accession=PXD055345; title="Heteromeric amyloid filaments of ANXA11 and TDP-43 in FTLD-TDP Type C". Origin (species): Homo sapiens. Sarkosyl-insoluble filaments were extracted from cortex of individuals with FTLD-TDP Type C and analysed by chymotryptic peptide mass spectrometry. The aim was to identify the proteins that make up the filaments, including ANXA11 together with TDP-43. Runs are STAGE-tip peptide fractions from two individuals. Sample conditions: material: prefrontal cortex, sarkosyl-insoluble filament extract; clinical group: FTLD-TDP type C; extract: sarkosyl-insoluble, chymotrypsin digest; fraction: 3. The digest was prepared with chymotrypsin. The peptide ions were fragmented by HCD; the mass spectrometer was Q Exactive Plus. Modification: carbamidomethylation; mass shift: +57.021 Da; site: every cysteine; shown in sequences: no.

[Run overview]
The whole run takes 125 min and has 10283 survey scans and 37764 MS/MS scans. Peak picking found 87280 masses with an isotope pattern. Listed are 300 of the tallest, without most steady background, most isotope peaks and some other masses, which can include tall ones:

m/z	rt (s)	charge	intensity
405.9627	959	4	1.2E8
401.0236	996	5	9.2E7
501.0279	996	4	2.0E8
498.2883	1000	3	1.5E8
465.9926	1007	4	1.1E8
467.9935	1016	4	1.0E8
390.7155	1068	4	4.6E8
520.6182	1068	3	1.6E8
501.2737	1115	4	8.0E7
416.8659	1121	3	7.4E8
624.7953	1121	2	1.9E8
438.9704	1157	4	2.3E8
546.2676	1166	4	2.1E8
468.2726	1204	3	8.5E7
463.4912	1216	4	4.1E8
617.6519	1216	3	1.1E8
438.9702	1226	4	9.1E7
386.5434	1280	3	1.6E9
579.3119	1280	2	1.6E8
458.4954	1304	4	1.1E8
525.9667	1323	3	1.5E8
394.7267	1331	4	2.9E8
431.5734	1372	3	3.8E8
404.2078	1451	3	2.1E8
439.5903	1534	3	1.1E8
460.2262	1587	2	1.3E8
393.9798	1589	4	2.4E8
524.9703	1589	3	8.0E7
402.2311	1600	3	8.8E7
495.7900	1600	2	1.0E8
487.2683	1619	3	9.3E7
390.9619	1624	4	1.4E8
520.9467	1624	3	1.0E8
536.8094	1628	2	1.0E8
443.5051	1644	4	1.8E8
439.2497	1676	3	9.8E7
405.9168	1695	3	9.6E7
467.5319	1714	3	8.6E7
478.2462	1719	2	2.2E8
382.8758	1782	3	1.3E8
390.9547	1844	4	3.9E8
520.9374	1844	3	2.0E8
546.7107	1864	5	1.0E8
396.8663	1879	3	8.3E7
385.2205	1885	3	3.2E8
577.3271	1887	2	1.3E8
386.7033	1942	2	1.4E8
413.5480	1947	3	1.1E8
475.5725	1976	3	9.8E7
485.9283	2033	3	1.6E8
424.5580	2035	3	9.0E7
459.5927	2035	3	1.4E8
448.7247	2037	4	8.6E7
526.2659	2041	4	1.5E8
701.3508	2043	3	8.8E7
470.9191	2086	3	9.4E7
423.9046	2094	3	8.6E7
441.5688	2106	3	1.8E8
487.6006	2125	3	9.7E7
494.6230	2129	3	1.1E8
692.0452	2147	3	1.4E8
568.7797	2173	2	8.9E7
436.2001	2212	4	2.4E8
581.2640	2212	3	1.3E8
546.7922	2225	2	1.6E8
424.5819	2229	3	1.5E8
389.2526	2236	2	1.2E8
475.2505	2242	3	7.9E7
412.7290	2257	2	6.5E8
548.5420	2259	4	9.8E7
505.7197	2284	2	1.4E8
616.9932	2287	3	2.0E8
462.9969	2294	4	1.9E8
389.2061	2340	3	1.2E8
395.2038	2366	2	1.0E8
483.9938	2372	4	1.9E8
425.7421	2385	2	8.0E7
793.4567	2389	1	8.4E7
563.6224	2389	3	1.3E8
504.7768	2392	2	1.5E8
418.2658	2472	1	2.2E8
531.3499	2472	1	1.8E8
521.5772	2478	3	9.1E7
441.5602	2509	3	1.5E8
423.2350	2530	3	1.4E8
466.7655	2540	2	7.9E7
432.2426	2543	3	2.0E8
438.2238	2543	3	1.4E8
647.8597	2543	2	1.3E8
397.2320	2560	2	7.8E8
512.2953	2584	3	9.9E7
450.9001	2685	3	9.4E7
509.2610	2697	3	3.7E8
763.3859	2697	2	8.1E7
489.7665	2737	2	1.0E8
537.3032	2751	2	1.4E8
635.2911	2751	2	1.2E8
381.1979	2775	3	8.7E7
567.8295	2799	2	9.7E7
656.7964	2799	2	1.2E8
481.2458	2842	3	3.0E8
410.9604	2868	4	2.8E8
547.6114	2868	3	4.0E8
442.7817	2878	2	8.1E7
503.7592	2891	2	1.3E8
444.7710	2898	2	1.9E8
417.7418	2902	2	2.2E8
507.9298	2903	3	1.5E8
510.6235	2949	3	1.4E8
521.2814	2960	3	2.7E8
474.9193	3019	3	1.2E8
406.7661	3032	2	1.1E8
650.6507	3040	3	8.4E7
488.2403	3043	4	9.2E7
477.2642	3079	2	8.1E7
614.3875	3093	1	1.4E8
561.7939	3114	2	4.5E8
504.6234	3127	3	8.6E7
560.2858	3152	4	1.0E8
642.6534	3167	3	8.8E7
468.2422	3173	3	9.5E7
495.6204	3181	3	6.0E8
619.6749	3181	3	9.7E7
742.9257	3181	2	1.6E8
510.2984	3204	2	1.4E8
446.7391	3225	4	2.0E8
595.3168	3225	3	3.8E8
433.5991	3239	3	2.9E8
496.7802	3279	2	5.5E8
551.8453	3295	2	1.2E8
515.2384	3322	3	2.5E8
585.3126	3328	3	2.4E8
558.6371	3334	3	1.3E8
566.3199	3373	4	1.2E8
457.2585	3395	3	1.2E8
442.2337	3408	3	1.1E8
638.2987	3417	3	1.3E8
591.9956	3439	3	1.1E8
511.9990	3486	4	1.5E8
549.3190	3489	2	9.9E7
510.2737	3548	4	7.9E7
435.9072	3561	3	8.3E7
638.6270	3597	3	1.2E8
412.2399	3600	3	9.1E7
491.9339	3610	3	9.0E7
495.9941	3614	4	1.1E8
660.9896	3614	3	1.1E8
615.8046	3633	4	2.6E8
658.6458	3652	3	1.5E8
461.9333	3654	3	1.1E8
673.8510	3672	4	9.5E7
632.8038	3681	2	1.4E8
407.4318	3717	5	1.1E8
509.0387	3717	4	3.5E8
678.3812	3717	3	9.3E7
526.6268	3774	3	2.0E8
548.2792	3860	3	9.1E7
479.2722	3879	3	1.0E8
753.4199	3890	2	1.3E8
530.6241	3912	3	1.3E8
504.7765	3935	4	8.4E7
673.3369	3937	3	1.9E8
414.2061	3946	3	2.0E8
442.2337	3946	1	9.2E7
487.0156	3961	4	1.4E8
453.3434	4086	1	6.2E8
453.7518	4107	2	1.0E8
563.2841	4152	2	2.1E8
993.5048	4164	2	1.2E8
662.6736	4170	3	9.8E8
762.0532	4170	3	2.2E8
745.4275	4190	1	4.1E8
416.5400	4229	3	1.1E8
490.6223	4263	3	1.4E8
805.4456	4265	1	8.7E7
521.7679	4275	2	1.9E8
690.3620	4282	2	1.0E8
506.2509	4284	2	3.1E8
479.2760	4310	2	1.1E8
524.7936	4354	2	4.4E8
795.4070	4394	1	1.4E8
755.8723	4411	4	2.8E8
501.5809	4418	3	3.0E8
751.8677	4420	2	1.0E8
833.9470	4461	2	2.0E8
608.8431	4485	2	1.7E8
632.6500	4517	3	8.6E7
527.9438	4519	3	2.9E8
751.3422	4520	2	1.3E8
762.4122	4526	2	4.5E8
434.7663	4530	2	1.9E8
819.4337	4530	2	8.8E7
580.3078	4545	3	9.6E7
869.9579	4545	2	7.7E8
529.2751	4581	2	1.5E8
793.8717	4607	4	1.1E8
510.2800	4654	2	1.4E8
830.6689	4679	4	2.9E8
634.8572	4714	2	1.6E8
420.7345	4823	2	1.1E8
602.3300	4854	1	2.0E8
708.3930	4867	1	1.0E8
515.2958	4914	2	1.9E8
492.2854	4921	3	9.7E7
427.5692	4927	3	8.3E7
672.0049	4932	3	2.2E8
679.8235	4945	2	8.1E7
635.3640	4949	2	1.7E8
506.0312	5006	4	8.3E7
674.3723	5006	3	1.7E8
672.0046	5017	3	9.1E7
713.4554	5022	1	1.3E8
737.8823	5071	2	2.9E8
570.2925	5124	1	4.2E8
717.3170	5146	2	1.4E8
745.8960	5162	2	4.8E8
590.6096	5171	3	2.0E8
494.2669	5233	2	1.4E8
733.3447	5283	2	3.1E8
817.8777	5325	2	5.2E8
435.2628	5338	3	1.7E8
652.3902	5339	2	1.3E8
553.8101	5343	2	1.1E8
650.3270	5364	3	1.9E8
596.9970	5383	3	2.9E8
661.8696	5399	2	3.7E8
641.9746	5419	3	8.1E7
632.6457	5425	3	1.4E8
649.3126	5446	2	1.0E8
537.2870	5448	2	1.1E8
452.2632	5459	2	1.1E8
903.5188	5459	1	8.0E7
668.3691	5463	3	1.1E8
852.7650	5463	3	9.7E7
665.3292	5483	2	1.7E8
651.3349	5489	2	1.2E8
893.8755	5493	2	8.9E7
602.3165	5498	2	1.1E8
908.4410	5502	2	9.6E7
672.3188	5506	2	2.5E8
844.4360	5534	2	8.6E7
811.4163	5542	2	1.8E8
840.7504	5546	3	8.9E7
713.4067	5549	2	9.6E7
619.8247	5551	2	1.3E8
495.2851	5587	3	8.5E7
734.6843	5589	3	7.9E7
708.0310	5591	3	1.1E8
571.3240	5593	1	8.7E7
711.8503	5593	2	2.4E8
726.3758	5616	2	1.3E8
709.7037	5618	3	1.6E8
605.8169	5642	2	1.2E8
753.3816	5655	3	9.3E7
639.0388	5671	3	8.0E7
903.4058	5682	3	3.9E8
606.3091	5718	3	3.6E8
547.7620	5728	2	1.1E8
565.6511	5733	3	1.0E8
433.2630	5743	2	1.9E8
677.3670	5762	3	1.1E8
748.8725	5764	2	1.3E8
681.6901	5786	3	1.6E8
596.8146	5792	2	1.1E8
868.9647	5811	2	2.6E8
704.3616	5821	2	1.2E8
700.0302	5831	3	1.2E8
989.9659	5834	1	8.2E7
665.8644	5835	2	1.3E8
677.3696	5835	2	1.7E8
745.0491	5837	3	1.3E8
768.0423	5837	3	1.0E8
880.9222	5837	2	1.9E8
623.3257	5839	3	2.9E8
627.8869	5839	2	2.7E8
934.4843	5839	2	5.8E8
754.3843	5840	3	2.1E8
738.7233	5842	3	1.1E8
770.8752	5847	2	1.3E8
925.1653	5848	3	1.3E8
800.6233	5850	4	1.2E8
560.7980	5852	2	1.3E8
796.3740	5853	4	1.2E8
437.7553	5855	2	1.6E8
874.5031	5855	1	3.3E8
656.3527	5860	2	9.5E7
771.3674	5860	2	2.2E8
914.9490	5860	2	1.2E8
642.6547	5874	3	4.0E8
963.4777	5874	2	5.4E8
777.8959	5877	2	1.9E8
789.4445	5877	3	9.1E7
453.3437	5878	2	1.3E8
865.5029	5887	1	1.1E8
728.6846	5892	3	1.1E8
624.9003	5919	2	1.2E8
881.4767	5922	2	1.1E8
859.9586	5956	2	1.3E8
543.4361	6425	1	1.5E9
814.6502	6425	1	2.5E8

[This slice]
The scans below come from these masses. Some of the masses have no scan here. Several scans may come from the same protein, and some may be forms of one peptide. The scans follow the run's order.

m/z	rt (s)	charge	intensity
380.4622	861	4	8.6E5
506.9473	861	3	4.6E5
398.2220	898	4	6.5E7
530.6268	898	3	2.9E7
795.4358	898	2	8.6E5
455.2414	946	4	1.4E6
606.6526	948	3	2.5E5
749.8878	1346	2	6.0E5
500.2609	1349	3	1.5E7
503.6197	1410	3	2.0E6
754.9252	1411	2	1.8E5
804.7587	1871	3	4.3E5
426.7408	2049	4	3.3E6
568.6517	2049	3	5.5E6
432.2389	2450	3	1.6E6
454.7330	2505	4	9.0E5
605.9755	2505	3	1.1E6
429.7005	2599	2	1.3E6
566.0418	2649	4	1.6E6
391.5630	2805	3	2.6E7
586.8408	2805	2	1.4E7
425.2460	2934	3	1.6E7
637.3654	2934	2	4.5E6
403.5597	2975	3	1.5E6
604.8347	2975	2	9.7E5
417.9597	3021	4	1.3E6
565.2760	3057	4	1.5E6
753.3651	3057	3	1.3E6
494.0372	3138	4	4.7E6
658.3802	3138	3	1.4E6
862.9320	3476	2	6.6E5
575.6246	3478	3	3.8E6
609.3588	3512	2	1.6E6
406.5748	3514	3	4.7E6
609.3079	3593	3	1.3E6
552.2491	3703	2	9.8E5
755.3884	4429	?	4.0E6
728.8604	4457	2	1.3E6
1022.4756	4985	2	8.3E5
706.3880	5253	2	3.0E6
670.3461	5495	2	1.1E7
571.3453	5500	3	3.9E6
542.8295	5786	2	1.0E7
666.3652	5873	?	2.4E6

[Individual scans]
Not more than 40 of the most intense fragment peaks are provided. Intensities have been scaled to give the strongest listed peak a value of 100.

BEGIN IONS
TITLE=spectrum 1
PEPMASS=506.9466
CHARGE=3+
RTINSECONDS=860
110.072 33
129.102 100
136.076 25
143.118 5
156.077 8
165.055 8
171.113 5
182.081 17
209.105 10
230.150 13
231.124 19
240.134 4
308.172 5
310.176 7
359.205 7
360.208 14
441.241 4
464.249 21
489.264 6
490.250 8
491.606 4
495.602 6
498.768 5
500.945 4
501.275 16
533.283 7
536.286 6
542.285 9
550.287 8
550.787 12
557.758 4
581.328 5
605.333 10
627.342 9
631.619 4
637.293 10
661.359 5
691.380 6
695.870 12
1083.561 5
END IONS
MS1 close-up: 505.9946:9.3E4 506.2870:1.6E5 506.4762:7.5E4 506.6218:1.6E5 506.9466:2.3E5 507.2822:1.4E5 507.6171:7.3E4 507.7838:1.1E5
Ions assigned: y1 182.081, y2 310.176, y5 581.328, y9^2+ 498.768, y10 1083.561, y10^2+ 542.285, y12^2+ 627.342, y13^2+ 695.870, y13^3+ 464.249, b12^2+ 605.333, y10-H2O^2+ 533.283, prec-H2O^3+ 500.945, prec-NH3^3+ 501.275, int HAV 308.172, H immonium 110.072, Y immonium 136.076
Candidate: KHAVSEGTKAVTKY
Confidence: secure
From: Histone H2B type 1-D (H2BC5, P58876) (or a close relative)

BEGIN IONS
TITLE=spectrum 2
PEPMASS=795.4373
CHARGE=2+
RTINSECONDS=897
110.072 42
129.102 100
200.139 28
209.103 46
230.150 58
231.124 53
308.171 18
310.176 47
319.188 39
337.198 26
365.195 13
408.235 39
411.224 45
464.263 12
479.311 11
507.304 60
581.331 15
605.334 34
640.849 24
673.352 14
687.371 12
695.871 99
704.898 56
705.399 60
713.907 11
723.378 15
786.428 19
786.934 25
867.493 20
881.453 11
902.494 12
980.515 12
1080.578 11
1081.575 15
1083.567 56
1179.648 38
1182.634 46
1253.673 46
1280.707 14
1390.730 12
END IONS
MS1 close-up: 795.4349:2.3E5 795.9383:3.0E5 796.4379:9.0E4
Against scan 1, the neutral mass is about 71.04 Da heavier. The peaks in common include scan 1's y2, y5, y10 and y13^2+. Shifted by that mass, divided by the ion's charge: that scan's b12^2+ to 640.849 (b13^2+ here).
Ions assigned: y2 310.176, y3 411.224, y5 581.331, y8 867.493, y10 1083.567, y11 1182.634, y12 1253.673, y13 1390.730, y13^2+ 695.871, b2 200.139, b3 337.198, b4 408.235, b5 507.304, b7 723.378, b9 881.453, b11 1080.578, b12 1179.648, b13^2+ 640.849, b14^2+ 704.898, b3-H2O 319.188, a5 479.311, prec-H2O^2+ 786.428, int HA 209.103, int TK 230.150, int HAV 308.171, H immonium 110.072, b14^2+ iso1 705.399, prec-H2O^2+ iso1 786.934
Candidate: AKHAVSEGTKAVTKY
Confidence: secure
From: Histone H2B type 1-D (H2BC5, P58876) (or a close relative)

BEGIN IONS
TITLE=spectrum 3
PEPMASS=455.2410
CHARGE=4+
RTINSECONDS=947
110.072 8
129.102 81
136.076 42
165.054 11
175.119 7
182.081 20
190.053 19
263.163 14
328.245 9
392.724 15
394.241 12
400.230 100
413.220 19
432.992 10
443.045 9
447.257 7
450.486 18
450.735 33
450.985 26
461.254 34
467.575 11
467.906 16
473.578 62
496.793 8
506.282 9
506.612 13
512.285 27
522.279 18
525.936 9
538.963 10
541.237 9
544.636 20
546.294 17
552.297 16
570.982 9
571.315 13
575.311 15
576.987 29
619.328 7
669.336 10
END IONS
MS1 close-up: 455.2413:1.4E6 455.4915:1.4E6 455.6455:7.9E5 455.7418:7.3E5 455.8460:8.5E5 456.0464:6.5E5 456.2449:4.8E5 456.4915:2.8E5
Ions assigned: y1 182.081, y5 669.336, y11^3+ 473.578, b3 400.230, b6^2+ 392.724, b7^2+ 461.254, b9^2+ 575.311, b13^3+ 546.294, prec-H2O^4+ 450.735, prec-NH3^4+ 450.985, int LRDH 522.279, H immonium 110.072, Y immonium 136.076
Candidate: RKDLRDHVEKACKY
Confidence: probable
From: TNF receptor-associated factor 3 (TRAF3, Q13114)

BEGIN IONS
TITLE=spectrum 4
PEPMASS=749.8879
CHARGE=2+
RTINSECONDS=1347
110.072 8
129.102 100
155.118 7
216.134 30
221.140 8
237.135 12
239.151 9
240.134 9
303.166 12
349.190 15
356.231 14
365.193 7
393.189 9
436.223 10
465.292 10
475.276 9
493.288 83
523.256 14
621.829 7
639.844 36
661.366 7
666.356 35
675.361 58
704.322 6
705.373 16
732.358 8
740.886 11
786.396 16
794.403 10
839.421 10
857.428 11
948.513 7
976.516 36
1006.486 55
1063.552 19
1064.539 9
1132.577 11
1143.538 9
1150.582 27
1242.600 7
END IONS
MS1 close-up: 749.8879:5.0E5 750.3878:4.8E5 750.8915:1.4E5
Ions assigned: y3 349.190, y4 436.223, y5 523.256, y8 794.403, y10 1006.486, y11 1143.538, y12 1242.600, b3 356.231, b4 493.288, b6 705.373, b9 976.516, b10 1063.552, b11 1150.582, b12^2+ 639.844, b13^2+ 675.361, b2-H2O 239.151, b2-NH3 240.134, b4-H2O 475.276, b11-H2O 1132.577, b13-H2O^2+ 666.356, a4 465.292, prec-H2O^2+ 740.886, int SK 216.134, int VH 237.135, int SSK 303.166, int QVH 365.193, H immonium 110.072
Candidate: KQVHPDTGISSKAM
Confidence: secure
From: Histone H2B type 1-D (H2BC5, P58876) (or a close relative)

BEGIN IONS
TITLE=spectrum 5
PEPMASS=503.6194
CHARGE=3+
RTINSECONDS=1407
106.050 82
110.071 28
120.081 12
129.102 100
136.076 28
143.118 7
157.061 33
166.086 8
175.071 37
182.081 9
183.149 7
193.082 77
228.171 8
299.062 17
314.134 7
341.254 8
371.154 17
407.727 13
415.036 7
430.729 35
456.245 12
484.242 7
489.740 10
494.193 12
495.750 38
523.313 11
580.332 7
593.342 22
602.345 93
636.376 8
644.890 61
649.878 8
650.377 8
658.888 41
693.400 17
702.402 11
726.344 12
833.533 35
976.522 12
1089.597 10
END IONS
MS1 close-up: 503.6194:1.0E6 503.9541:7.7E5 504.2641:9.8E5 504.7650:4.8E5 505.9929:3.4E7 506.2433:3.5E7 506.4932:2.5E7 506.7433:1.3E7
Ions assigned: y1 106.050, y2 193.082, b2 228.171, b3 341.254, b7 833.533, b9^2+ 523.313, b11^2+ 602.345, b12^2+ 658.888, b13^2+ 702.402, y2-H2O 175.071, b11-H2O^2+ 593.342, b12-H2O^2+ 649.878, b12-NH3^2+ 650.377, b13-H2O^2+ 693.400, int PDT 314.134, int PDTG 371.154, int PDTGI 484.242, H immonium 110.071
Candidate: KVLKQVHPDTGISS
Confidence: secure
From: Histone H2B type 1-D (H2BC5, P58876) (or a close relative)

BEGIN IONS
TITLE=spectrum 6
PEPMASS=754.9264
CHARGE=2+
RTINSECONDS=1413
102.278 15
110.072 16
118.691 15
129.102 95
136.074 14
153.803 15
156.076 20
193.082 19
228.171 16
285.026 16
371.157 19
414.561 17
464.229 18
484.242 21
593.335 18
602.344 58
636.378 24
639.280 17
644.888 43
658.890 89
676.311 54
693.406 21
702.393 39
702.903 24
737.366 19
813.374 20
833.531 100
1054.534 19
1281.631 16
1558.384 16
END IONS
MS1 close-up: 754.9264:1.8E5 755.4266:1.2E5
The same neutral mass as scan 5, at another charge and at about the same time. The peaks in common include that scan's b2, b7, b11^2+, b12^2+, b13^2+ and y2.
Ions assigned: y2 193.082, y5 464.229, y7 676.311, y8 813.374, b2 228.171, b7 833.531, b11^2+ 602.344, b12^2+ 658.890, b13^2+ 702.393, b11-H2O^2+ 593.335, b13-H2O^2+ 693.406, int PDTG 371.157, int PDTGI 484.242, H immonium 110.072
Candidate: KVLKQVHPDTGISS
Confidence: secure
From: Histone H2B type 1-D (H2BC5, P58876) (or a close relative)

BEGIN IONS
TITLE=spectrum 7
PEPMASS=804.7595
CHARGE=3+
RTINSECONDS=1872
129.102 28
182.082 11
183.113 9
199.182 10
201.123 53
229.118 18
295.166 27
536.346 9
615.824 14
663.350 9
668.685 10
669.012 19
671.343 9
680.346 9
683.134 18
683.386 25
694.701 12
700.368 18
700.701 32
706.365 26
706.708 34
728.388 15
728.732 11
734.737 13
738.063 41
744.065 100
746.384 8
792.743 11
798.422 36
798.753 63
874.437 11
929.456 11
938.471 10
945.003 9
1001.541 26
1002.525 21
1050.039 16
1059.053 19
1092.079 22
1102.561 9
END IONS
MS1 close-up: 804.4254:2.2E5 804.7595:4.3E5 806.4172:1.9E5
Ions assigned: y1 182.082, y2 295.166, y4 536.346, y17^3+ 694.701, y18^2+ 1092.079, y18^3+ 728.388, b2 229.118, b10 1102.561, b11^2+ 615.824, b12^2+ 680.346, b15^2+ 874.437, b16^2+ 938.471, b17^2+ 1002.525, b18^2+ 1059.053, b12-H2O^2+ 671.343, b16-H2O^2+ 929.456, b18-H2O^2+ 1050.039, a2 201.123, prec-H2O^3+ 798.422, prec-NH3^3+ 798.753
Candidate: EVTGSQRSKEKEMEKQKLLY isolated at M+1
Confidence: probable
From: Isoform 2 of Ryanodine receptor 2 (RYR2, Q92736-2)

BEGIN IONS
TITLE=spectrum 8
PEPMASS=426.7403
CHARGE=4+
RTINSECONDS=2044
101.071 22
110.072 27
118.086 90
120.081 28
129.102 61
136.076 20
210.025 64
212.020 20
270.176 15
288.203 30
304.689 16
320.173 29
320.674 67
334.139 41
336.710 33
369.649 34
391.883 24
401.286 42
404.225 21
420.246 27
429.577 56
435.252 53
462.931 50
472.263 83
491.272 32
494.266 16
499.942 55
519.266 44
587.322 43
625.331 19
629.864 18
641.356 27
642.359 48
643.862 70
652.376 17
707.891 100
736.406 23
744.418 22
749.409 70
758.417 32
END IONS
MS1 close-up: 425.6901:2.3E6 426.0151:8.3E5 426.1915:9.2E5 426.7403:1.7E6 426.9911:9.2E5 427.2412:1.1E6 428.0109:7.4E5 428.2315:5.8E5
Ions assigned: y1 118.086, b5 587.322, b10^3+ 391.883, b11^2+ 643.862, b11^3+ 429.577, b12^2+ 707.891, b12^3+ 472.263, b13^2+ 758.417, b13-H2O^2+ 749.409, Q immonium 101.071
Candidate: NKRSTITSREIQTAV
Confidence: probable
From: Histone H2B type 1-D (H2BC5, P58876) (or a close relative)

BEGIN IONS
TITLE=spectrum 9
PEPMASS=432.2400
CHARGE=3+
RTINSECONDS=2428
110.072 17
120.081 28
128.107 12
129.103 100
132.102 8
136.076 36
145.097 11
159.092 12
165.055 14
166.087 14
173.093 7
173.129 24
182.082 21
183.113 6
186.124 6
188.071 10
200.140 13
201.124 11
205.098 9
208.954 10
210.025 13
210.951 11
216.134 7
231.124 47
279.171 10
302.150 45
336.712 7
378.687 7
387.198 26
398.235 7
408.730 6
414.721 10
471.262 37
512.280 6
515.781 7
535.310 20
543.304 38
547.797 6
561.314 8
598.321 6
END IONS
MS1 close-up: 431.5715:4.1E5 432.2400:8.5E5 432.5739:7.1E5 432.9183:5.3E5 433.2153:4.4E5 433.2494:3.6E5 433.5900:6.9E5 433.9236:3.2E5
Ions assigned: y1 166.087, y2 279.171, y9^2+ 512.280, y10^2+ 547.797, y11^2+ 598.321, b2 201.124, b2-H2O 183.113, a2 173.129, F immonium 120.081
Candidate: VTASKDNTAKLF
Confidence: probable
From: Eukaryotic translation initiation factor 3 subunit I (EIF3I, Q13347)

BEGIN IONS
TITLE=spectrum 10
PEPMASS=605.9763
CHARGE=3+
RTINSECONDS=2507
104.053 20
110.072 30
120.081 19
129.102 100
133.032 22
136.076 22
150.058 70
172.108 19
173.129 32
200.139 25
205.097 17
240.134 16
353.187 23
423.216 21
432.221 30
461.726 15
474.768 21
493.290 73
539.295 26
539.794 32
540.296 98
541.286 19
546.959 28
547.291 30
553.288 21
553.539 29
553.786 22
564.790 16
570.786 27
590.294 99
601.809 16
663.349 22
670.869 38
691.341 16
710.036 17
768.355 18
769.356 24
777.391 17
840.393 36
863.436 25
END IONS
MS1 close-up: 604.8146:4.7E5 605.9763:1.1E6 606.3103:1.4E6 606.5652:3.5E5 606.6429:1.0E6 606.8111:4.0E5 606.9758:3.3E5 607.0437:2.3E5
Ions assigned: y1 150.058, y8 840.393, b4 493.290, b6^2+ 353.187, b8 863.436, b8^2+ 432.221, b15^2+ 777.391, b2-NH3 240.134, b2-H2O^2+ 120.081, b8-H2O^2+ 423.216, M immonium 104.053, H immonium 110.072
Candidate: KQVHPDTGISSKAM[Oxidation]GIM
Confidence: probable
From: Histone H2B type 1-D (H2BC5, P58876) (or a close relative)

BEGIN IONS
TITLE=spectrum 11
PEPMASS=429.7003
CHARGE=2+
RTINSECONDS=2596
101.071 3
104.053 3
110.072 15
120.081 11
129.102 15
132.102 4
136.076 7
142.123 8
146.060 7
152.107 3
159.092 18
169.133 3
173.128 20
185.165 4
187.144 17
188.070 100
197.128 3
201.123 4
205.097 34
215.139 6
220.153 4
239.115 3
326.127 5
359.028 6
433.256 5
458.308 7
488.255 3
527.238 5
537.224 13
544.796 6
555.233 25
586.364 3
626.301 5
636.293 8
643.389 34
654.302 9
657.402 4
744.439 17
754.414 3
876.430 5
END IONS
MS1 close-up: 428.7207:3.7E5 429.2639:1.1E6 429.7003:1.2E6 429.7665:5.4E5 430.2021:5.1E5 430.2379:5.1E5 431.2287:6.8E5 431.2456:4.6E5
Ions assigned: y1 205.097, b3 326.127, b6 555.233, b7 654.302, b6-H2O 537.224, b7-H2O 636.293, a6 527.238, M immonium 104.053, H immonium 110.072, W immonium 159.092
Candidate: MGHTGAVW
Confidence: favoured
From: Eukaryotic translation initiation factor 3 subunit I (EIF3I, Q13347), if the peptide is right
Probable second peptide in the scan: LTGQGRLL, 2+, precursor 429.26. Ions: y1 132.102, b2 215.139, y4 458.308, y5 586.364, y6 643.389, y7 744.439

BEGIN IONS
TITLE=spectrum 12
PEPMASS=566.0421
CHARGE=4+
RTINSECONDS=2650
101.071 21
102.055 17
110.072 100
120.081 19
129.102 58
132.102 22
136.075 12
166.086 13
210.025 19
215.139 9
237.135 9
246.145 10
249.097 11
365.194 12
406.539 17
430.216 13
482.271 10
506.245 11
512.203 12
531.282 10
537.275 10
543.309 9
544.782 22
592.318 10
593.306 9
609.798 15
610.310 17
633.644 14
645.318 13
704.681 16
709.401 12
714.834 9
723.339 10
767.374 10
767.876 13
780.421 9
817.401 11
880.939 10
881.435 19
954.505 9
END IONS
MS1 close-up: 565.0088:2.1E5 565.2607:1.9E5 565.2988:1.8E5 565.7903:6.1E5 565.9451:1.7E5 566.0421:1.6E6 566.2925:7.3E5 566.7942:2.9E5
Ions assigned: y1 132.102, y2 246.145, y4 482.271, y6 709.401, y9 954.505, y5-NH3 593.306, b5-NH3 512.203, b8-NH3 881.435, b10-H2O^2+ 544.782, b11-NH3^2+ 609.798, b12-NH3^2+ 645.318, b15-H2O^2+ 767.374, b15-NH3^2+ 767.876, b16-NH3^2+ 817.401, b17-H2O^2+ 880.939, a1 101.071, int HV 237.135, int VQH 365.194, E immonium 102.055, H immonium 110.072
Candidate: QGTNQQIKAHEASSAVQHVNL isolated at M+1
Confidence: probable
From: TNF receptor-associated factor 3 (TRAF3, Q13114)

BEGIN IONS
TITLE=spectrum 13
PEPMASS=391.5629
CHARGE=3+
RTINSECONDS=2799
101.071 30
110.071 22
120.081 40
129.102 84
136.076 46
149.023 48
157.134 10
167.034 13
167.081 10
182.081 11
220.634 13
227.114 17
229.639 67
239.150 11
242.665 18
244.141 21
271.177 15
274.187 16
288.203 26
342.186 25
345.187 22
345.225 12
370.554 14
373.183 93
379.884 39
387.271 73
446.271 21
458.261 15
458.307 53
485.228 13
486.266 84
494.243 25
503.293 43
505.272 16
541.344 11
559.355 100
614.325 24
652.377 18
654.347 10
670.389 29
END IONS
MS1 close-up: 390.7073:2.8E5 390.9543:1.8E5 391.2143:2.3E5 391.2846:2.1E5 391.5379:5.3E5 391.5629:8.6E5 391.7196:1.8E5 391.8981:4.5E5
Ions assigned: y2 288.203, y3 387.271, y4 458.307, y5 559.355, b2 244.141, b3 373.183, b4 486.266, b5 614.325, y2-NH3 271.177, y5-H2O 541.344, y6-NH3 670.389, b2-NH3 227.114, a3 345.187, Q immonium 101.071
Candidate: SREIQTAVRL
Confidence: secure
From: Histone H2B type 1-D (H2BC5, P58876) (or a close relative)

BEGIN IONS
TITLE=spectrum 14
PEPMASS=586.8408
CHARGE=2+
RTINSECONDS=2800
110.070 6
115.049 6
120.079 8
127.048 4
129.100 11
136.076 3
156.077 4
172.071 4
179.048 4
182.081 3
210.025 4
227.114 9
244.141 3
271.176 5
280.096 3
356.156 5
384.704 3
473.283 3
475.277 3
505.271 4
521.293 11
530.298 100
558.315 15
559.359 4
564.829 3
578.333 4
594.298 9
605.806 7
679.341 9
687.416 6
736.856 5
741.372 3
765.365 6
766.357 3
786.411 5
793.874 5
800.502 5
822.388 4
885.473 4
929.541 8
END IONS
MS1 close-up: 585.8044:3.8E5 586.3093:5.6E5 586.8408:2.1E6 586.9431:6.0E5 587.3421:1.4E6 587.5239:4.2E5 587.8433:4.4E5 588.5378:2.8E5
Ions assigned: y5 559.359, y6 687.416, y7 800.502, y8 929.541, b2 244.141, b7 786.411, b8 885.473, b9^2+ 521.293, y2-NH3 271.176, b2-NH3 227.114, b3-NH3 356.156, b7-H2O^2+ 384.704, prec-NH3^2+ 578.333
Candidate: SREIQTAVRL
Confidence: secure
From: Histone H2B type 1-D (H2BC5, P58876) (or a close relative)

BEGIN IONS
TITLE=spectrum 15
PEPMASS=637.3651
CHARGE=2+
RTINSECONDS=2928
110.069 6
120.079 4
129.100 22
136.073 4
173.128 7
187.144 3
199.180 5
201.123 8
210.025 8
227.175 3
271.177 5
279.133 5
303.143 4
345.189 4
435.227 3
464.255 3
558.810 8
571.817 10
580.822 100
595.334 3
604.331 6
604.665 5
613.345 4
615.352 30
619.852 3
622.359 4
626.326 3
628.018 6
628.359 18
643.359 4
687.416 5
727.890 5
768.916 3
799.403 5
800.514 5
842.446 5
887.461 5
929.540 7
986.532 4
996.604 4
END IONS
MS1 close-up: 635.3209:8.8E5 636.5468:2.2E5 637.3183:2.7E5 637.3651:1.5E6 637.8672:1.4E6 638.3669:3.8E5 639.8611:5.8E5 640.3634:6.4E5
Against scan 14, this peptide measures about 101.05 Da heavier. Shared peaks include scan 14's y6, y7 and y8. Shifted by that mass, divided by the ion's charge: that scan's b2 to 345.189 (b3 here), b7 to 887.461 (b8 here), b8 to 986.532 (b9 here), b9^2+ to 571.817 (b10^2+ here).
Ions assigned: y6 687.416, y7 800.514, y8 929.540, b3 345.189, b8 887.461, b9 986.532, b10^2+ 571.817, y2-NH3 271.177, b7-NH3 799.403, b8-H2O^2+ 435.227, prec-H2O^2+ 628.359
Candidate: TSREIQTAVRL
Confidence: secure
From: Histone H2B type 1-D (H2BC5, P58876) (or a close relative)

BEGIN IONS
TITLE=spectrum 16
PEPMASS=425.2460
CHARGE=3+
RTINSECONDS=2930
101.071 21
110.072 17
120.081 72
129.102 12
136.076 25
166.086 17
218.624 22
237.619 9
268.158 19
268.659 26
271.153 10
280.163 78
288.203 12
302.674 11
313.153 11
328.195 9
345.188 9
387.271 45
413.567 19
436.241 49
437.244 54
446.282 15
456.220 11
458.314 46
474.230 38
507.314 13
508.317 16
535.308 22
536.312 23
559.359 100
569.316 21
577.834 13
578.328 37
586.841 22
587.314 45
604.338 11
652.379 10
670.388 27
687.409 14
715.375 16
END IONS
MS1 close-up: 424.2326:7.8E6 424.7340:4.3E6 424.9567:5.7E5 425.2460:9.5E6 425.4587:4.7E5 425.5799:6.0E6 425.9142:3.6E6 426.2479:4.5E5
Relative to scan 14, the neutral mass is about 101.05 Da heavier. Shared peaks include that scan's y5 and y6. Shifted by that mass: that scan's b2 to 345.188 (b3 here).
Ions assigned: y2 288.203, y3 387.271, y4 458.314, y5 559.359, y6 687.409, y10^2+ 586.841, b3 345.188, b4 474.230, b4^2+ 237.619, b5 587.314, b6 715.375, y6-NH3 670.388, y10-H2O^2+ 577.834, y10-NH3^2+ 578.328, b4-H2O 456.220, Q immonium 101.071
Candidate: TSREIQTAVRL
Confidence: secure
From: Histone H2B type 1-D (H2BC5, P58876) (or a close relative)

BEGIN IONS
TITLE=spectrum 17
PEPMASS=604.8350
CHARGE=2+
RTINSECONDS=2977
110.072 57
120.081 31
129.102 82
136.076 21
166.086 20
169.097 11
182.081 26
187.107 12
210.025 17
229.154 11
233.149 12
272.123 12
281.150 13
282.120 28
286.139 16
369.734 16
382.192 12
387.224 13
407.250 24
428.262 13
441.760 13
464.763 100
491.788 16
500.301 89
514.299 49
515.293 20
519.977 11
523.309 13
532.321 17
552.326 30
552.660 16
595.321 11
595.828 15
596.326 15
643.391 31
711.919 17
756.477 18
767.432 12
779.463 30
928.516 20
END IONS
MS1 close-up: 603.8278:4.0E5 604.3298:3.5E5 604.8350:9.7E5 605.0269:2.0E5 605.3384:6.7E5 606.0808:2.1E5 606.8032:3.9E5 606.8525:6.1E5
Ions assigned: y1 182.081, y2 281.150, b4 428.262, b5 515.293, b6 643.391, b7 756.477, b8^2+ 407.250, b9 928.516, b9^2+ 464.763, b10^2+ 514.299, b7-H2O^2+ 369.734, prec-H2O^2+ 595.828, prec-NH3^2+ 596.326, int GDV 272.123, int LGD 286.139, Y immonium 136.076
Candidate: RASLSKLGDVY
Confidence: secure
From: Phosphoglycerate kinase 1 (PGK1, P00558) (or a close relative)

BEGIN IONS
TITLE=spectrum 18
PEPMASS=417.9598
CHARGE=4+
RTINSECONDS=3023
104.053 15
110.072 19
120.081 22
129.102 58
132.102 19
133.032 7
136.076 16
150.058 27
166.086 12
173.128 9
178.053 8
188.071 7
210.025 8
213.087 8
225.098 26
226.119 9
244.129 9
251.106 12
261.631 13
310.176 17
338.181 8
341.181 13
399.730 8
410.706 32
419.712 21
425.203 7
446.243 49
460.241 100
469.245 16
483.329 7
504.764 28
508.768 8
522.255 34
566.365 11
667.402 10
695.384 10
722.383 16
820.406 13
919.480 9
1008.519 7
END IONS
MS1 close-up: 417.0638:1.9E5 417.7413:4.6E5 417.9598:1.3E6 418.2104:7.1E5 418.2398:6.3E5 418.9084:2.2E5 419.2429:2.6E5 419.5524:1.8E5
Ions assigned: y2 310.176, y3 425.203, y4 522.255, y4^2+ 261.631, b2 225.098, b3 338.181, b8 820.406, b8^2+ 410.706, b9 919.480, b9^2+ 460.241, b10^2+ 508.768, int PD 213.087, int DK 244.129, int PDK 341.181, M immonium 104.053, H immonium 110.072, Y immonium 136.076
Candidate: SHLGRPDGVPMPDKY
Confidence: secure
From: Phosphoglycerate kinase 1 (PGK1, P00558) (or a close relative)

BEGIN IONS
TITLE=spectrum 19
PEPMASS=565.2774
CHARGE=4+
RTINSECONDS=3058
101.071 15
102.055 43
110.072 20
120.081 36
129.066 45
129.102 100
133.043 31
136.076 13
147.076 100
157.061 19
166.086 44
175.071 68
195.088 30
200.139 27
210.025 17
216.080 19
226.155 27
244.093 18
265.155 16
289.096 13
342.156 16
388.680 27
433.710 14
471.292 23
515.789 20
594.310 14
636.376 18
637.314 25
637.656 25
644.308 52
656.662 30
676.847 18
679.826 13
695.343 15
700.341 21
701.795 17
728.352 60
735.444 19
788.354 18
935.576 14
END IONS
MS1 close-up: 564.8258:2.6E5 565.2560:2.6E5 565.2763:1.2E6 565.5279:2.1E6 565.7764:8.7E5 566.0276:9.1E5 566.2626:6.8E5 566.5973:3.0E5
Ions assigned: y1 166.086, y2 265.155, y5 636.376, y6 735.444, y11^2+ 676.847, y18^3+ 695.343, b2 175.071, b2-H2O 157.061, b3-H2O 244.093, a2 147.076, int VKDK 471.292, Q immonium 101.071, E immonium 102.055, F immonium 120.081, C(cam) immonium 133.043
Candidate: SSSSPKCTACQESIVKDKVF
Confidence: probable
From: TNF receptor-associated factor 3 (TRAF3, Q13114)

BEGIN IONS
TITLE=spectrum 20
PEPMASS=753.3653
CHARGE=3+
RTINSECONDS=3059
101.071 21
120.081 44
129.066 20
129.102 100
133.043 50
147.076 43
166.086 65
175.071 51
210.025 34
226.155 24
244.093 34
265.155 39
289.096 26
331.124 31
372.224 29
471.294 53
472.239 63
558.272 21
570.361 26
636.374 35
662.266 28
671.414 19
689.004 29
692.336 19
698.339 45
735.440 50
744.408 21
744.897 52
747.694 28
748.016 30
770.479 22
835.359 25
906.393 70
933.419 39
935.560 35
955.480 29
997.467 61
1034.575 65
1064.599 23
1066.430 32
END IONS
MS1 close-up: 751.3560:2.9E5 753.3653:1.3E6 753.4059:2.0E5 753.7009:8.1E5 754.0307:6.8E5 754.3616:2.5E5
Same neutral mass as scan 19, at another charge and at about the same time. Recurring here: scan 19's b2, y1, y2, y5 and y6.
Ions assigned: y1 166.086, y2 265.155, y5 636.374, y6 735.440, y8 935.560, y9 1064.599, y16^2+ 955.480, b2 175.071, b8 835.359, b9 906.393, b10 1066.430, b12^2+ 662.266, b17^2+ 933.419, b18^2+ 997.467, b3-H2O 244.093, b4-H2O 331.124, a2 147.076, prec-NH3^3+ 747.694, int PK 226.155, int CQ 289.096, int KDK 372.224, int VKDK 471.294, int PKCTA 558.272, Q immonium 101.071, F immonium 120.081, C(cam) immonium 133.043
Candidate: SSSSPKCTACQESIVKDKVF
Confidence: secure
From: TNF receptor-associated factor 3 (TRAF3, Q13114)

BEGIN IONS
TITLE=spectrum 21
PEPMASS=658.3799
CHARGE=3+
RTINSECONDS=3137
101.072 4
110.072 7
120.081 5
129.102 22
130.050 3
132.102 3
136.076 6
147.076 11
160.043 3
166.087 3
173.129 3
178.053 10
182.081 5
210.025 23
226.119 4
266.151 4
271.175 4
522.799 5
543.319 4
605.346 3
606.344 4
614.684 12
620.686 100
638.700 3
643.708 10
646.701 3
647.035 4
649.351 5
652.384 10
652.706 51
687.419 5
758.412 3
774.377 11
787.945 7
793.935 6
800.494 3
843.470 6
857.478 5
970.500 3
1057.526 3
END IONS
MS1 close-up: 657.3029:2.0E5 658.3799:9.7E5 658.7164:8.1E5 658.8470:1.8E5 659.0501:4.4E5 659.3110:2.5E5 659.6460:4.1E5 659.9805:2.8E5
Ions assigned: y1 132.102, y6 687.419, y7 800.494, y9^2+ 543.319, y14^2+ 787.945, b9^2+ 522.799, b13^2+ 758.412, b14^2+ 793.935, b15^2+ 843.470, y2-NH3 271.175, y15-NH3^2+ 857.478, b2-NH3 226.119, prec-H2O^3+ 652.384, prec-NH3^3+ 652.706, Q immonium 101.072
Candidate: NKRSTITSREIQTAVRL
Confidence: secure
From: Histone H2B type 1-D (H2BC5, P58876) (or a close relative)

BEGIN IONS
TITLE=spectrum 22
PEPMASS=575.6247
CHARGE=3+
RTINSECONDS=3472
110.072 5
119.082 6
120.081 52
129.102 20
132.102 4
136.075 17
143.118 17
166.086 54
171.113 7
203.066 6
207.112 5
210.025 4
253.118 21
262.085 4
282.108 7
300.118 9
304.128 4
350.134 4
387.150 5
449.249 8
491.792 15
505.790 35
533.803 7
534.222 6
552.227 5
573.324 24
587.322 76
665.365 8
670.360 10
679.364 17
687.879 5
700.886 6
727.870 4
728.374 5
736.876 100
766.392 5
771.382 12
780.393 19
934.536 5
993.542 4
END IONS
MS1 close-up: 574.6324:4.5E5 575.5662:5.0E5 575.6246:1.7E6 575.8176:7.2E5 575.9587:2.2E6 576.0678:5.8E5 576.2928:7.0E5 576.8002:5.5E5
Ions assigned: y1 166.086, y2 253.118, y5 552.227, b8^2+ 449.249, b9^2+ 505.790, b10^2+ 587.322, b12^2+ 679.364, b13^2+ 736.876, b14^2+ 780.393, y3-H2O 350.134, y5-H2O 534.222, b9-NH3 993.542, b12-H2O^2+ 670.360, b13-H2O^2+ 727.870, b14-H2O^2+ 771.382, int SD 203.066, int PSD-H2O 282.108, int PSD 300.118, int PSDS 387.150, F immonium 120.081, Y immonium 136.075, b13-H2O^2+ iso1 728.374
Candidate: IRERPSSAIYPSDSF
Confidence: probable
From: Rho guanine nucleotide exchange factor 2 (ARHGEF2, Q92974)

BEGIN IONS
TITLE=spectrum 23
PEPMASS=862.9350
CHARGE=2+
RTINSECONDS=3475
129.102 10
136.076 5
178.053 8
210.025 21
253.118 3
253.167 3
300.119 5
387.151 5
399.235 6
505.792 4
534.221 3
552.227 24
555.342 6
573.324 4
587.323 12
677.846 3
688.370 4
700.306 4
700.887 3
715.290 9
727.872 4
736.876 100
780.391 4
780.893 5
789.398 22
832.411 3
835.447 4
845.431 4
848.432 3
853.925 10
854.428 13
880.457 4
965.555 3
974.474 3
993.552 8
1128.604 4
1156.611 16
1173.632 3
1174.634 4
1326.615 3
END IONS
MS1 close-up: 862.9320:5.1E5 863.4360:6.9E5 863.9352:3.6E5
Same neutral mass as scan 22, in a different charge state and at about the same time. The peaks in common include that scan's b9^2+, b10^2+, b13^2+, b14^2+, y2 and y5.
Ions assigned: y2 253.118, y5 552.227, y6 715.290, y12 1326.615, b3 399.235, b4 555.342, b9^2+ 505.792, b10 1173.632, b10^2+ 587.323, b13^2+ 736.876, b14^2+ 780.391, y5-H2O 534.221, b2-NH3 253.167, b8-NH3 880.457, b9-NH3 993.552, b10-NH3 1156.611, b13-H2O^2+ 727.872, prec-H2O^2+ 853.925, prec-NH3^2+ 854.428, int PSD 300.119, int PSDS 387.151, Y immonium 136.076, b14^2+ iso1 780.893, b10 iso1 1174.634
Candidate: IRERPSSAIYPSDSF
Confidence: probable
From: Rho guanine nucleotide exchange factor 2 (ARHGEF2, Q92974)

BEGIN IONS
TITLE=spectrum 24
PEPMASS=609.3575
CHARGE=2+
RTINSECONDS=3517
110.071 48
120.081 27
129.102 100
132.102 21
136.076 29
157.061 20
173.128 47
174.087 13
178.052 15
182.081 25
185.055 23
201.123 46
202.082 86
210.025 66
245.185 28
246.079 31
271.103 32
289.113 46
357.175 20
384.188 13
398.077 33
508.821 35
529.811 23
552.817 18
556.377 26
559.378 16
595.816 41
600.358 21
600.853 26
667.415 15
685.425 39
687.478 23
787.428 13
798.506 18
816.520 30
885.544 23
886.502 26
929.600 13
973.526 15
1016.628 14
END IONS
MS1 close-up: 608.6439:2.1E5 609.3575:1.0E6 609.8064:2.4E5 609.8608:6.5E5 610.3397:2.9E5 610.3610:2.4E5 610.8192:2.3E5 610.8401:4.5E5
Ions assigned: y1 132.102, y2 245.185, y5 559.378, y6 687.478, y7 816.520, y8 929.600, y9 1016.628, y9^2+ 508.821, b2 202.082, b3 289.113, b7 787.428, b8 886.502, b9 973.526, y7-H2O 798.506, b2-NH3 185.055, b3-H2O 271.103, b4-H2O 384.188, a2 174.087, prec-H2O^2+ 600.358, prec-NH3^2+ 600.853, int SL-CO 173.128, int SL 201.123
Candidate: SNSLEKKVSLL
Confidence: secure
From: TNF receptor-associated factor 3 (TRAF3, Q13114)

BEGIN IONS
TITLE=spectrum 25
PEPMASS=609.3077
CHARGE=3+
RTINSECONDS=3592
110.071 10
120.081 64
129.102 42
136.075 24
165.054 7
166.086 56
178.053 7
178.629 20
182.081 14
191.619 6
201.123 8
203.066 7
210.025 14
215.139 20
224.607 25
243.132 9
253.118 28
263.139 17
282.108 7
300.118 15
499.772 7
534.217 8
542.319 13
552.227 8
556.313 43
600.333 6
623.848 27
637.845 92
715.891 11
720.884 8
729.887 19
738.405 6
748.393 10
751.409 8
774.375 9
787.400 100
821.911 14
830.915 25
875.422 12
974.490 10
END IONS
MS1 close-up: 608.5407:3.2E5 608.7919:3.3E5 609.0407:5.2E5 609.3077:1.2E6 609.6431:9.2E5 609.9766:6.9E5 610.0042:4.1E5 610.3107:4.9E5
Against scan 23, the neutral mass is about 101.05 Da heavier. The peaks in common include that scan's y2 and y5. Shifted by that mass, divided by the ion's charge: scan 23's b9^2+ to 556.313 (b10^2+ here), b10^2+ to 637.845 (b11^2+ here), b13^2+ to 787.400 (b14^2+ here), b14^2+ to 830.915 (b15^2+ here).
Ions assigned: y1 166.086, y2 253.118, y5 552.227, b2 215.139, b9^2+ 499.772, b10^2+ 556.313, b11^2+ 637.845, b13^2+ 729.887, b14^2+ 787.400, b15^2+ 830.915, y5-H2O 534.217, b13-H2O^2+ 720.884, b15-H2O^2+ 821.911, int SD 203.066, int PSD-H2O 282.108, int PSD 300.118, F immonium 120.081, Y immonium 136.075
Candidate: TIRERPSSAIYPSDSF
Confidence: probable
From: Rho guanine nucleotide exchange factor 2 (ARHGEF2, Q92974)

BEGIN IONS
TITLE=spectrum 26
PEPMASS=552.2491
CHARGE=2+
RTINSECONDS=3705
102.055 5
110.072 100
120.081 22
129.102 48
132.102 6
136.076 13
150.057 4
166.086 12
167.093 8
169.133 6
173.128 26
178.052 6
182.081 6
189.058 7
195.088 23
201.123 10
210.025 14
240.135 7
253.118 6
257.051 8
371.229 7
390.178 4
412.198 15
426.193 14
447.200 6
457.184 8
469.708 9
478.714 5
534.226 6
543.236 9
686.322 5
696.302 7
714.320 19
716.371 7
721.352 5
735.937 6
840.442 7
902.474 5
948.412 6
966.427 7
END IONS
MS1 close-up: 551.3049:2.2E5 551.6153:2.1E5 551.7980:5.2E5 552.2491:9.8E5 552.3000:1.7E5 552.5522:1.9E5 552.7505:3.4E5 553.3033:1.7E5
Ions assigned: y1 166.086, y2 253.118, y3 390.178, y4 447.200, y5 534.226, y9 966.427, b2 195.088, b4 457.184, b7 714.320, b8^2+ 426.193, b9^2+ 469.708, y9-H2O 948.412, b7-H2O 696.302, a2 167.093, a7 686.322, int IS-CO 173.128, int IS 201.123, H immonium 110.072, F immonium 120.081
Candidate: HGFDISGHSF
Confidence: secure
From: Acyl-coenzyme A diphosphatase FITM2 (FITM2, Q8N6M3)

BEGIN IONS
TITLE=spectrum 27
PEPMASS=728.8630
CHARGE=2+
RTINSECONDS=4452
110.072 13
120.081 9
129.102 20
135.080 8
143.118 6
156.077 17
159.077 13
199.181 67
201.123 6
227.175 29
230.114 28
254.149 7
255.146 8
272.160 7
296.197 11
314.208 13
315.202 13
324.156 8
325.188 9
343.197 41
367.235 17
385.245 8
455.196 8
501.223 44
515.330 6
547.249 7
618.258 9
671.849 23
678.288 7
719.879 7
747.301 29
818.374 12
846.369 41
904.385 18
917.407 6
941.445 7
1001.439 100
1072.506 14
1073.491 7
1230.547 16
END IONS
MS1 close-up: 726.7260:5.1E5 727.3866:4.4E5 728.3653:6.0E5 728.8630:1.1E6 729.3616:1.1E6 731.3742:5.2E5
Ions assigned: y1 156.077, y2 255.146, y4 547.249, y5 678.288, y7 904.385, y8 1001.439, y8^2+ 501.223, y11 1230.547, b2 227.175, b3 314.208, b4 385.245, b3-H2O 296.197, b4-H2O 367.235, a2 199.181, int SA 159.077, int IS 201.123, int SAA 230.114, int ISA-H2O 254.149, int ISA 272.160, int PPE 324.156, int ISAA 343.197, int PPEM 455.196, int PPEMY 618.258, int PPEMYE 747.301, H immonium 110.072
Candidate: LISAAPPEMYEVH
Confidence: secure
From: Rho guanine nucleotide exchange factor 2 (ARHGEF2, Q92974)

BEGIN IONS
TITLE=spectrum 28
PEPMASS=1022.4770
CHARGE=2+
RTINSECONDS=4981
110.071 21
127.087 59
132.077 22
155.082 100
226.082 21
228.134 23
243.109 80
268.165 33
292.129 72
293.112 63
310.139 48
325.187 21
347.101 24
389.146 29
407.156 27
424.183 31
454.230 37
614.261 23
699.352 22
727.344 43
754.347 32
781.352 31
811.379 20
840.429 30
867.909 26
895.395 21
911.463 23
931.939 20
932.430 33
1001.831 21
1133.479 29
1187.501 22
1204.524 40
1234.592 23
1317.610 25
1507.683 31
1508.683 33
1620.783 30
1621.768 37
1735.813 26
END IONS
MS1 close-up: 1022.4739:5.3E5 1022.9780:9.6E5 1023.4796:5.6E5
Ions assigned: y2 310.139, y3 424.183, y10 1133.479, y11 1204.524, y12 1317.610, b2 155.082, b3 268.165, b4 325.187, b5 454.230, b6 614.261, b7 727.344, b8 840.429, b9 911.463, b12 1234.592, b15 1507.683, b15^2+ 754.347, b16 1620.783, b17^2+ 867.909, b18^2+ 931.939, y2-H2O 292.129, y2-NH3 293.112, y3-NH3 407.156, y11-NH3 1187.501, a2 127.087, a7 699.352, int LN 228.134, int NQ 243.109, int GEC 347.101, H immonium 110.071, b15 iso1 1508.683
Candidate: GPLGECIIAGHESGELNQY
Confidence: secure
From: Eukaryotic translation initiation factor 3 subunit I (EIF3I, Q13347)

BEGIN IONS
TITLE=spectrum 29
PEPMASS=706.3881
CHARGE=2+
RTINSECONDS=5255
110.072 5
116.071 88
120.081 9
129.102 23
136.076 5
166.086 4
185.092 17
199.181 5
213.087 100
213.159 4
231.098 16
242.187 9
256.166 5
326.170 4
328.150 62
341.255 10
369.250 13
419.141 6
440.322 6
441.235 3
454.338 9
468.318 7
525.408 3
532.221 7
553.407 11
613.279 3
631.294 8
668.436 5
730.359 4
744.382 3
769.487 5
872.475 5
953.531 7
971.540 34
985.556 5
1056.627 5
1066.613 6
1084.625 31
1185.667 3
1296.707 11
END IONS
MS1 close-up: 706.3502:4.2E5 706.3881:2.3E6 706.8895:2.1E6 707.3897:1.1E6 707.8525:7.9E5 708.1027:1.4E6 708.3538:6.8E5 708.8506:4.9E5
Ions assigned: y1 116.071, y2 231.098, y3 328.150, y4 441.235, b2 242.187, b3 341.255, b4 454.338, b5 553.407, b6 668.436, b7 769.487, b9 971.540, b10 1084.625, b12 1296.707, y2-H2O 213.087, b9-H2O 953.531, b10-H2O 1066.613, a10 1056.627, int VI 213.159, int DLP 326.170, int DTSD 419.141, int KVIV 440.322
Candidate: IKVIVDTSDLPDP
Confidence: secure
From: TNF receptor-associated factor 3 (TRAF3, Q13114)

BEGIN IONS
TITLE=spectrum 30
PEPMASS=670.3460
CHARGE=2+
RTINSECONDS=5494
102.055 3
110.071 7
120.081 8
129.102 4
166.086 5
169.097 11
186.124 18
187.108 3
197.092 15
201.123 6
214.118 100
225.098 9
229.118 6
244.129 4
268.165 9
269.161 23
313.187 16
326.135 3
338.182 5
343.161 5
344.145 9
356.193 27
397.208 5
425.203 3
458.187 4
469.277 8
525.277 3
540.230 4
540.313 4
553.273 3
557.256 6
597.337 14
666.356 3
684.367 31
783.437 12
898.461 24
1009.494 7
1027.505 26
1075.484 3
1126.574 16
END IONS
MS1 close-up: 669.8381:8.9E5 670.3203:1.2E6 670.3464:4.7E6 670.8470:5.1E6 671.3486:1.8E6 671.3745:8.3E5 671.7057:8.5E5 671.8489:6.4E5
Ions assigned: y2 269.161, y3 356.193, y4 469.277, y5 540.313, y6 597.337, y7 684.367, y8 783.437, y9 898.461, y10 1027.505, y11 1126.574, b2 214.118, b3 313.187, b5 557.256, y3-H2O 338.182, y7-H2O 666.356, y10-H2O 1009.494, b2-NH3 197.092, b4-NH3 425.203, b5-NH3 540.230, a2 186.124, int VS-H2O 169.097, int VS 187.108, int IS 201.123, int SH 225.098, int VE 229.118, int VSG 244.129, int VED-H2O 326.135, int NVE 343.161, int VED 344.145, int NVED 458.187, E immonium 102.055, H immonium 110.071
Candidate: VNVEDVSGAISHL
Confidence: secure
From: Isoform GN-1 of Glycogenin-1 (GYG1, P46976-2)

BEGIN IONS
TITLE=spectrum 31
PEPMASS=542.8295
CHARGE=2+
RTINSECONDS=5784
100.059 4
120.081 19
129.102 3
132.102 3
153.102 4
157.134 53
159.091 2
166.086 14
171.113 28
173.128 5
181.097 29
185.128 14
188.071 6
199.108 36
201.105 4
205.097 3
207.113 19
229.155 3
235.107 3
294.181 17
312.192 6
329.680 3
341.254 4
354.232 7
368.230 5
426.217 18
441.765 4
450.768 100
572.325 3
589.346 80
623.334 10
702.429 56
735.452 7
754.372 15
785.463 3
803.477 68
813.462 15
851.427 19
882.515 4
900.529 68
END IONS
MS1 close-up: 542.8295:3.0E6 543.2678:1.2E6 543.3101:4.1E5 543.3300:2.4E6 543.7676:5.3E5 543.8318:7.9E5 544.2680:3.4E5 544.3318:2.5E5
Ions assigned: y1 166.086, y5 589.346, y6 702.429, y7 803.477, y8 900.529, y8^2+ 450.768, b2 185.128, y5-NH3 572.325, y7-H2O 785.463, y8-H2O 882.515, y8-H2O^2+ 441.765, a2 157.134, int GL 171.113, int PT-H2O 181.097, int PT 199.108, int LPT-H2O 294.181, int LPT 312.192, F immonium 120.081
Candidate: ALPTLPRGLF
Confidence: secure
From: Rho guanine nucleotide exchange factor 2 (ARHGEF2, Q92974)

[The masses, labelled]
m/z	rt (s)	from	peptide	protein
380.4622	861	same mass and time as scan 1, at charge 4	KHAVSEGTKAVTKY	H2BC5 (or a close relative)
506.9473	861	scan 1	KHAVSEGTKAVTKY	H2BC5 (or a close relative)
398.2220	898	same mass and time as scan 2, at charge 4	AKHAVSEGTKAVTKY	H2BC5 (or a close relative)
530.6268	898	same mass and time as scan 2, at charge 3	AKHAVSEGTKAVTKY	H2BC5 (or a close relative)
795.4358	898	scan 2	AKHAVSEGTKAVTKY	H2BC5 (or a close relative)
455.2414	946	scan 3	RKDLRDHVEKACKY	TRAF3
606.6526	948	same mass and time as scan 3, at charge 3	RKDLRDHVEKACKY	TRAF3
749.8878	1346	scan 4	KQVHPDTGISSKAM	H2BC5 (or a close relative)
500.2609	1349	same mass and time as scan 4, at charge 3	KQVHPDTGISSKAM	H2BC5 (or a close relative)
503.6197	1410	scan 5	KVLKQVHPDTGISS	H2BC5 (or a close relative)
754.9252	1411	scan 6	KVLKQVHPDTGISS	H2BC5 (or a close relative)
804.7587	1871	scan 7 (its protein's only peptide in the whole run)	EVTGSQRSKEKEMEKQKLLY isolated at M+1	RYR2 (rests on one peptide)
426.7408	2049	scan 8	NKRSTITSREIQTAV	H2BC5 (or a close relative)
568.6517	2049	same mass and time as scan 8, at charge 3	NKRSTITSREIQTAV	H2BC5 (or a close relative)
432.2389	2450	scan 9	VTASKDNTAKLF	EIF3I
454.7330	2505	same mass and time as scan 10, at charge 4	KQVHPDTGISSKAM[Oxidation]GIM	H2BC5 (or a close relative)
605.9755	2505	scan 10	KQVHPDTGISSKAM[Oxidation]GIM	H2BC5 (or a close relative)
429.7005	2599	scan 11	MGHTGAVW (uncertain)	EIF3I, if the peptide is right
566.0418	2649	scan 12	QGTNQQIKAHEASSAVQHVNL isolated at M+1	TRAF3
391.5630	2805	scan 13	SREIQTAVRL	H2BC5 (or a close relative)
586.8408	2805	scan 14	SREIQTAVRL	H2BC5 (or a close relative)
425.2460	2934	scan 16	TSREIQTAVRL	H2BC5 (or a close relative)
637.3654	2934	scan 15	TSREIQTAVRL	H2BC5 (or a close relative)
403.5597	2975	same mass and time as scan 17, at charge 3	RASLSKLGDVY	PGK1 (or a close relative)
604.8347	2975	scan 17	RASLSKLGDVY	PGK1 (or a close relative)
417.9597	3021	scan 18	SHLGRPDGVPMPDKY	PGK1 (or a close relative)
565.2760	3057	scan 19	SSSSPKCTACQESIVKDKVF	TRAF3
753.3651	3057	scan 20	SSSSPKCTACQESIVKDKVF	TRAF3
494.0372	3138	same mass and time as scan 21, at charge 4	NKRSTITSREIQTAVRL	H2BC5 (or a close relative)
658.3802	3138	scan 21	NKRSTITSREIQTAVRL	H2BC5 (or a close relative)
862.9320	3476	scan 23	IRERPSSAIYPSDSF	ARHGEF2
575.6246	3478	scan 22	IRERPSSAIYPSDSF	ARHGEF2
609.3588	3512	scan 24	SNSLEKKVSLL	TRAF3
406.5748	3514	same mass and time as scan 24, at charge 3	SNSLEKKVSLL	TRAF3
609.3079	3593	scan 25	TIRERPSSAIYPSDSF	ARHGEF2
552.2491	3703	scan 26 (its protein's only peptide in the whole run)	HGFDISGHSF	FITM2 (rests on one peptide)
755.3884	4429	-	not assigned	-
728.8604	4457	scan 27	LISAAPPEMYEVH	ARHGEF2
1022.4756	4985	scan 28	GPLGECIIAGHESGELNQY	EIF3I
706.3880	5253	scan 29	IKVIVDTSDLPDP	TRAF3
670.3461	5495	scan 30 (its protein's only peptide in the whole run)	VNVEDVSGAISHL	GYG1 (rests on one peptide)
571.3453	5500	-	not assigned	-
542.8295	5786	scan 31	ALPTLPRGLF	ARHGEF2
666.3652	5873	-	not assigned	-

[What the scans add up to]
- Scans 1, 2, 4, 5, 6, 8, 10, 13, 14, 15, 16 and 21: 9 peptides of Histone H2B type 1-D (H2BC5, P58876). These scans cover residues 44-63, 85-101 and 108-122 of its 126 residues. Each could also come from a close relative.
- Scans 3, 12, 19, 20, 24 and 29: 5 peptides of TNF receptor-associated factor 3 (TRAF3, Q13114). These scans cover residues 82-101, 159-172, 242-262, 267-277 and 556-568 of its 568 residues.
- Scans 9 and 28: 2 peptides of Eukaryotic translation initiation factor 3 subunit I (EIF3I, Q13347). These scans cover residues 155-173 and 204-215 of its 325 residues. Scan 11 may belong here too.
- Scans 17 and 18: 2 peptides of Phosphoglycerate kinase 1 (PGK1, P00558). These scans cover residues 62-76 and 151-161 of its 417 residues. Each could also come from a close relative.
- Scans 22, 23, 25, 27 and 31: 4 peptides of Rho guanine nucleotide exchange factor 2 (ARHGEF2, Q92974). These scans cover residues 115-130, 540-552 and 632-641 of its 986 residues.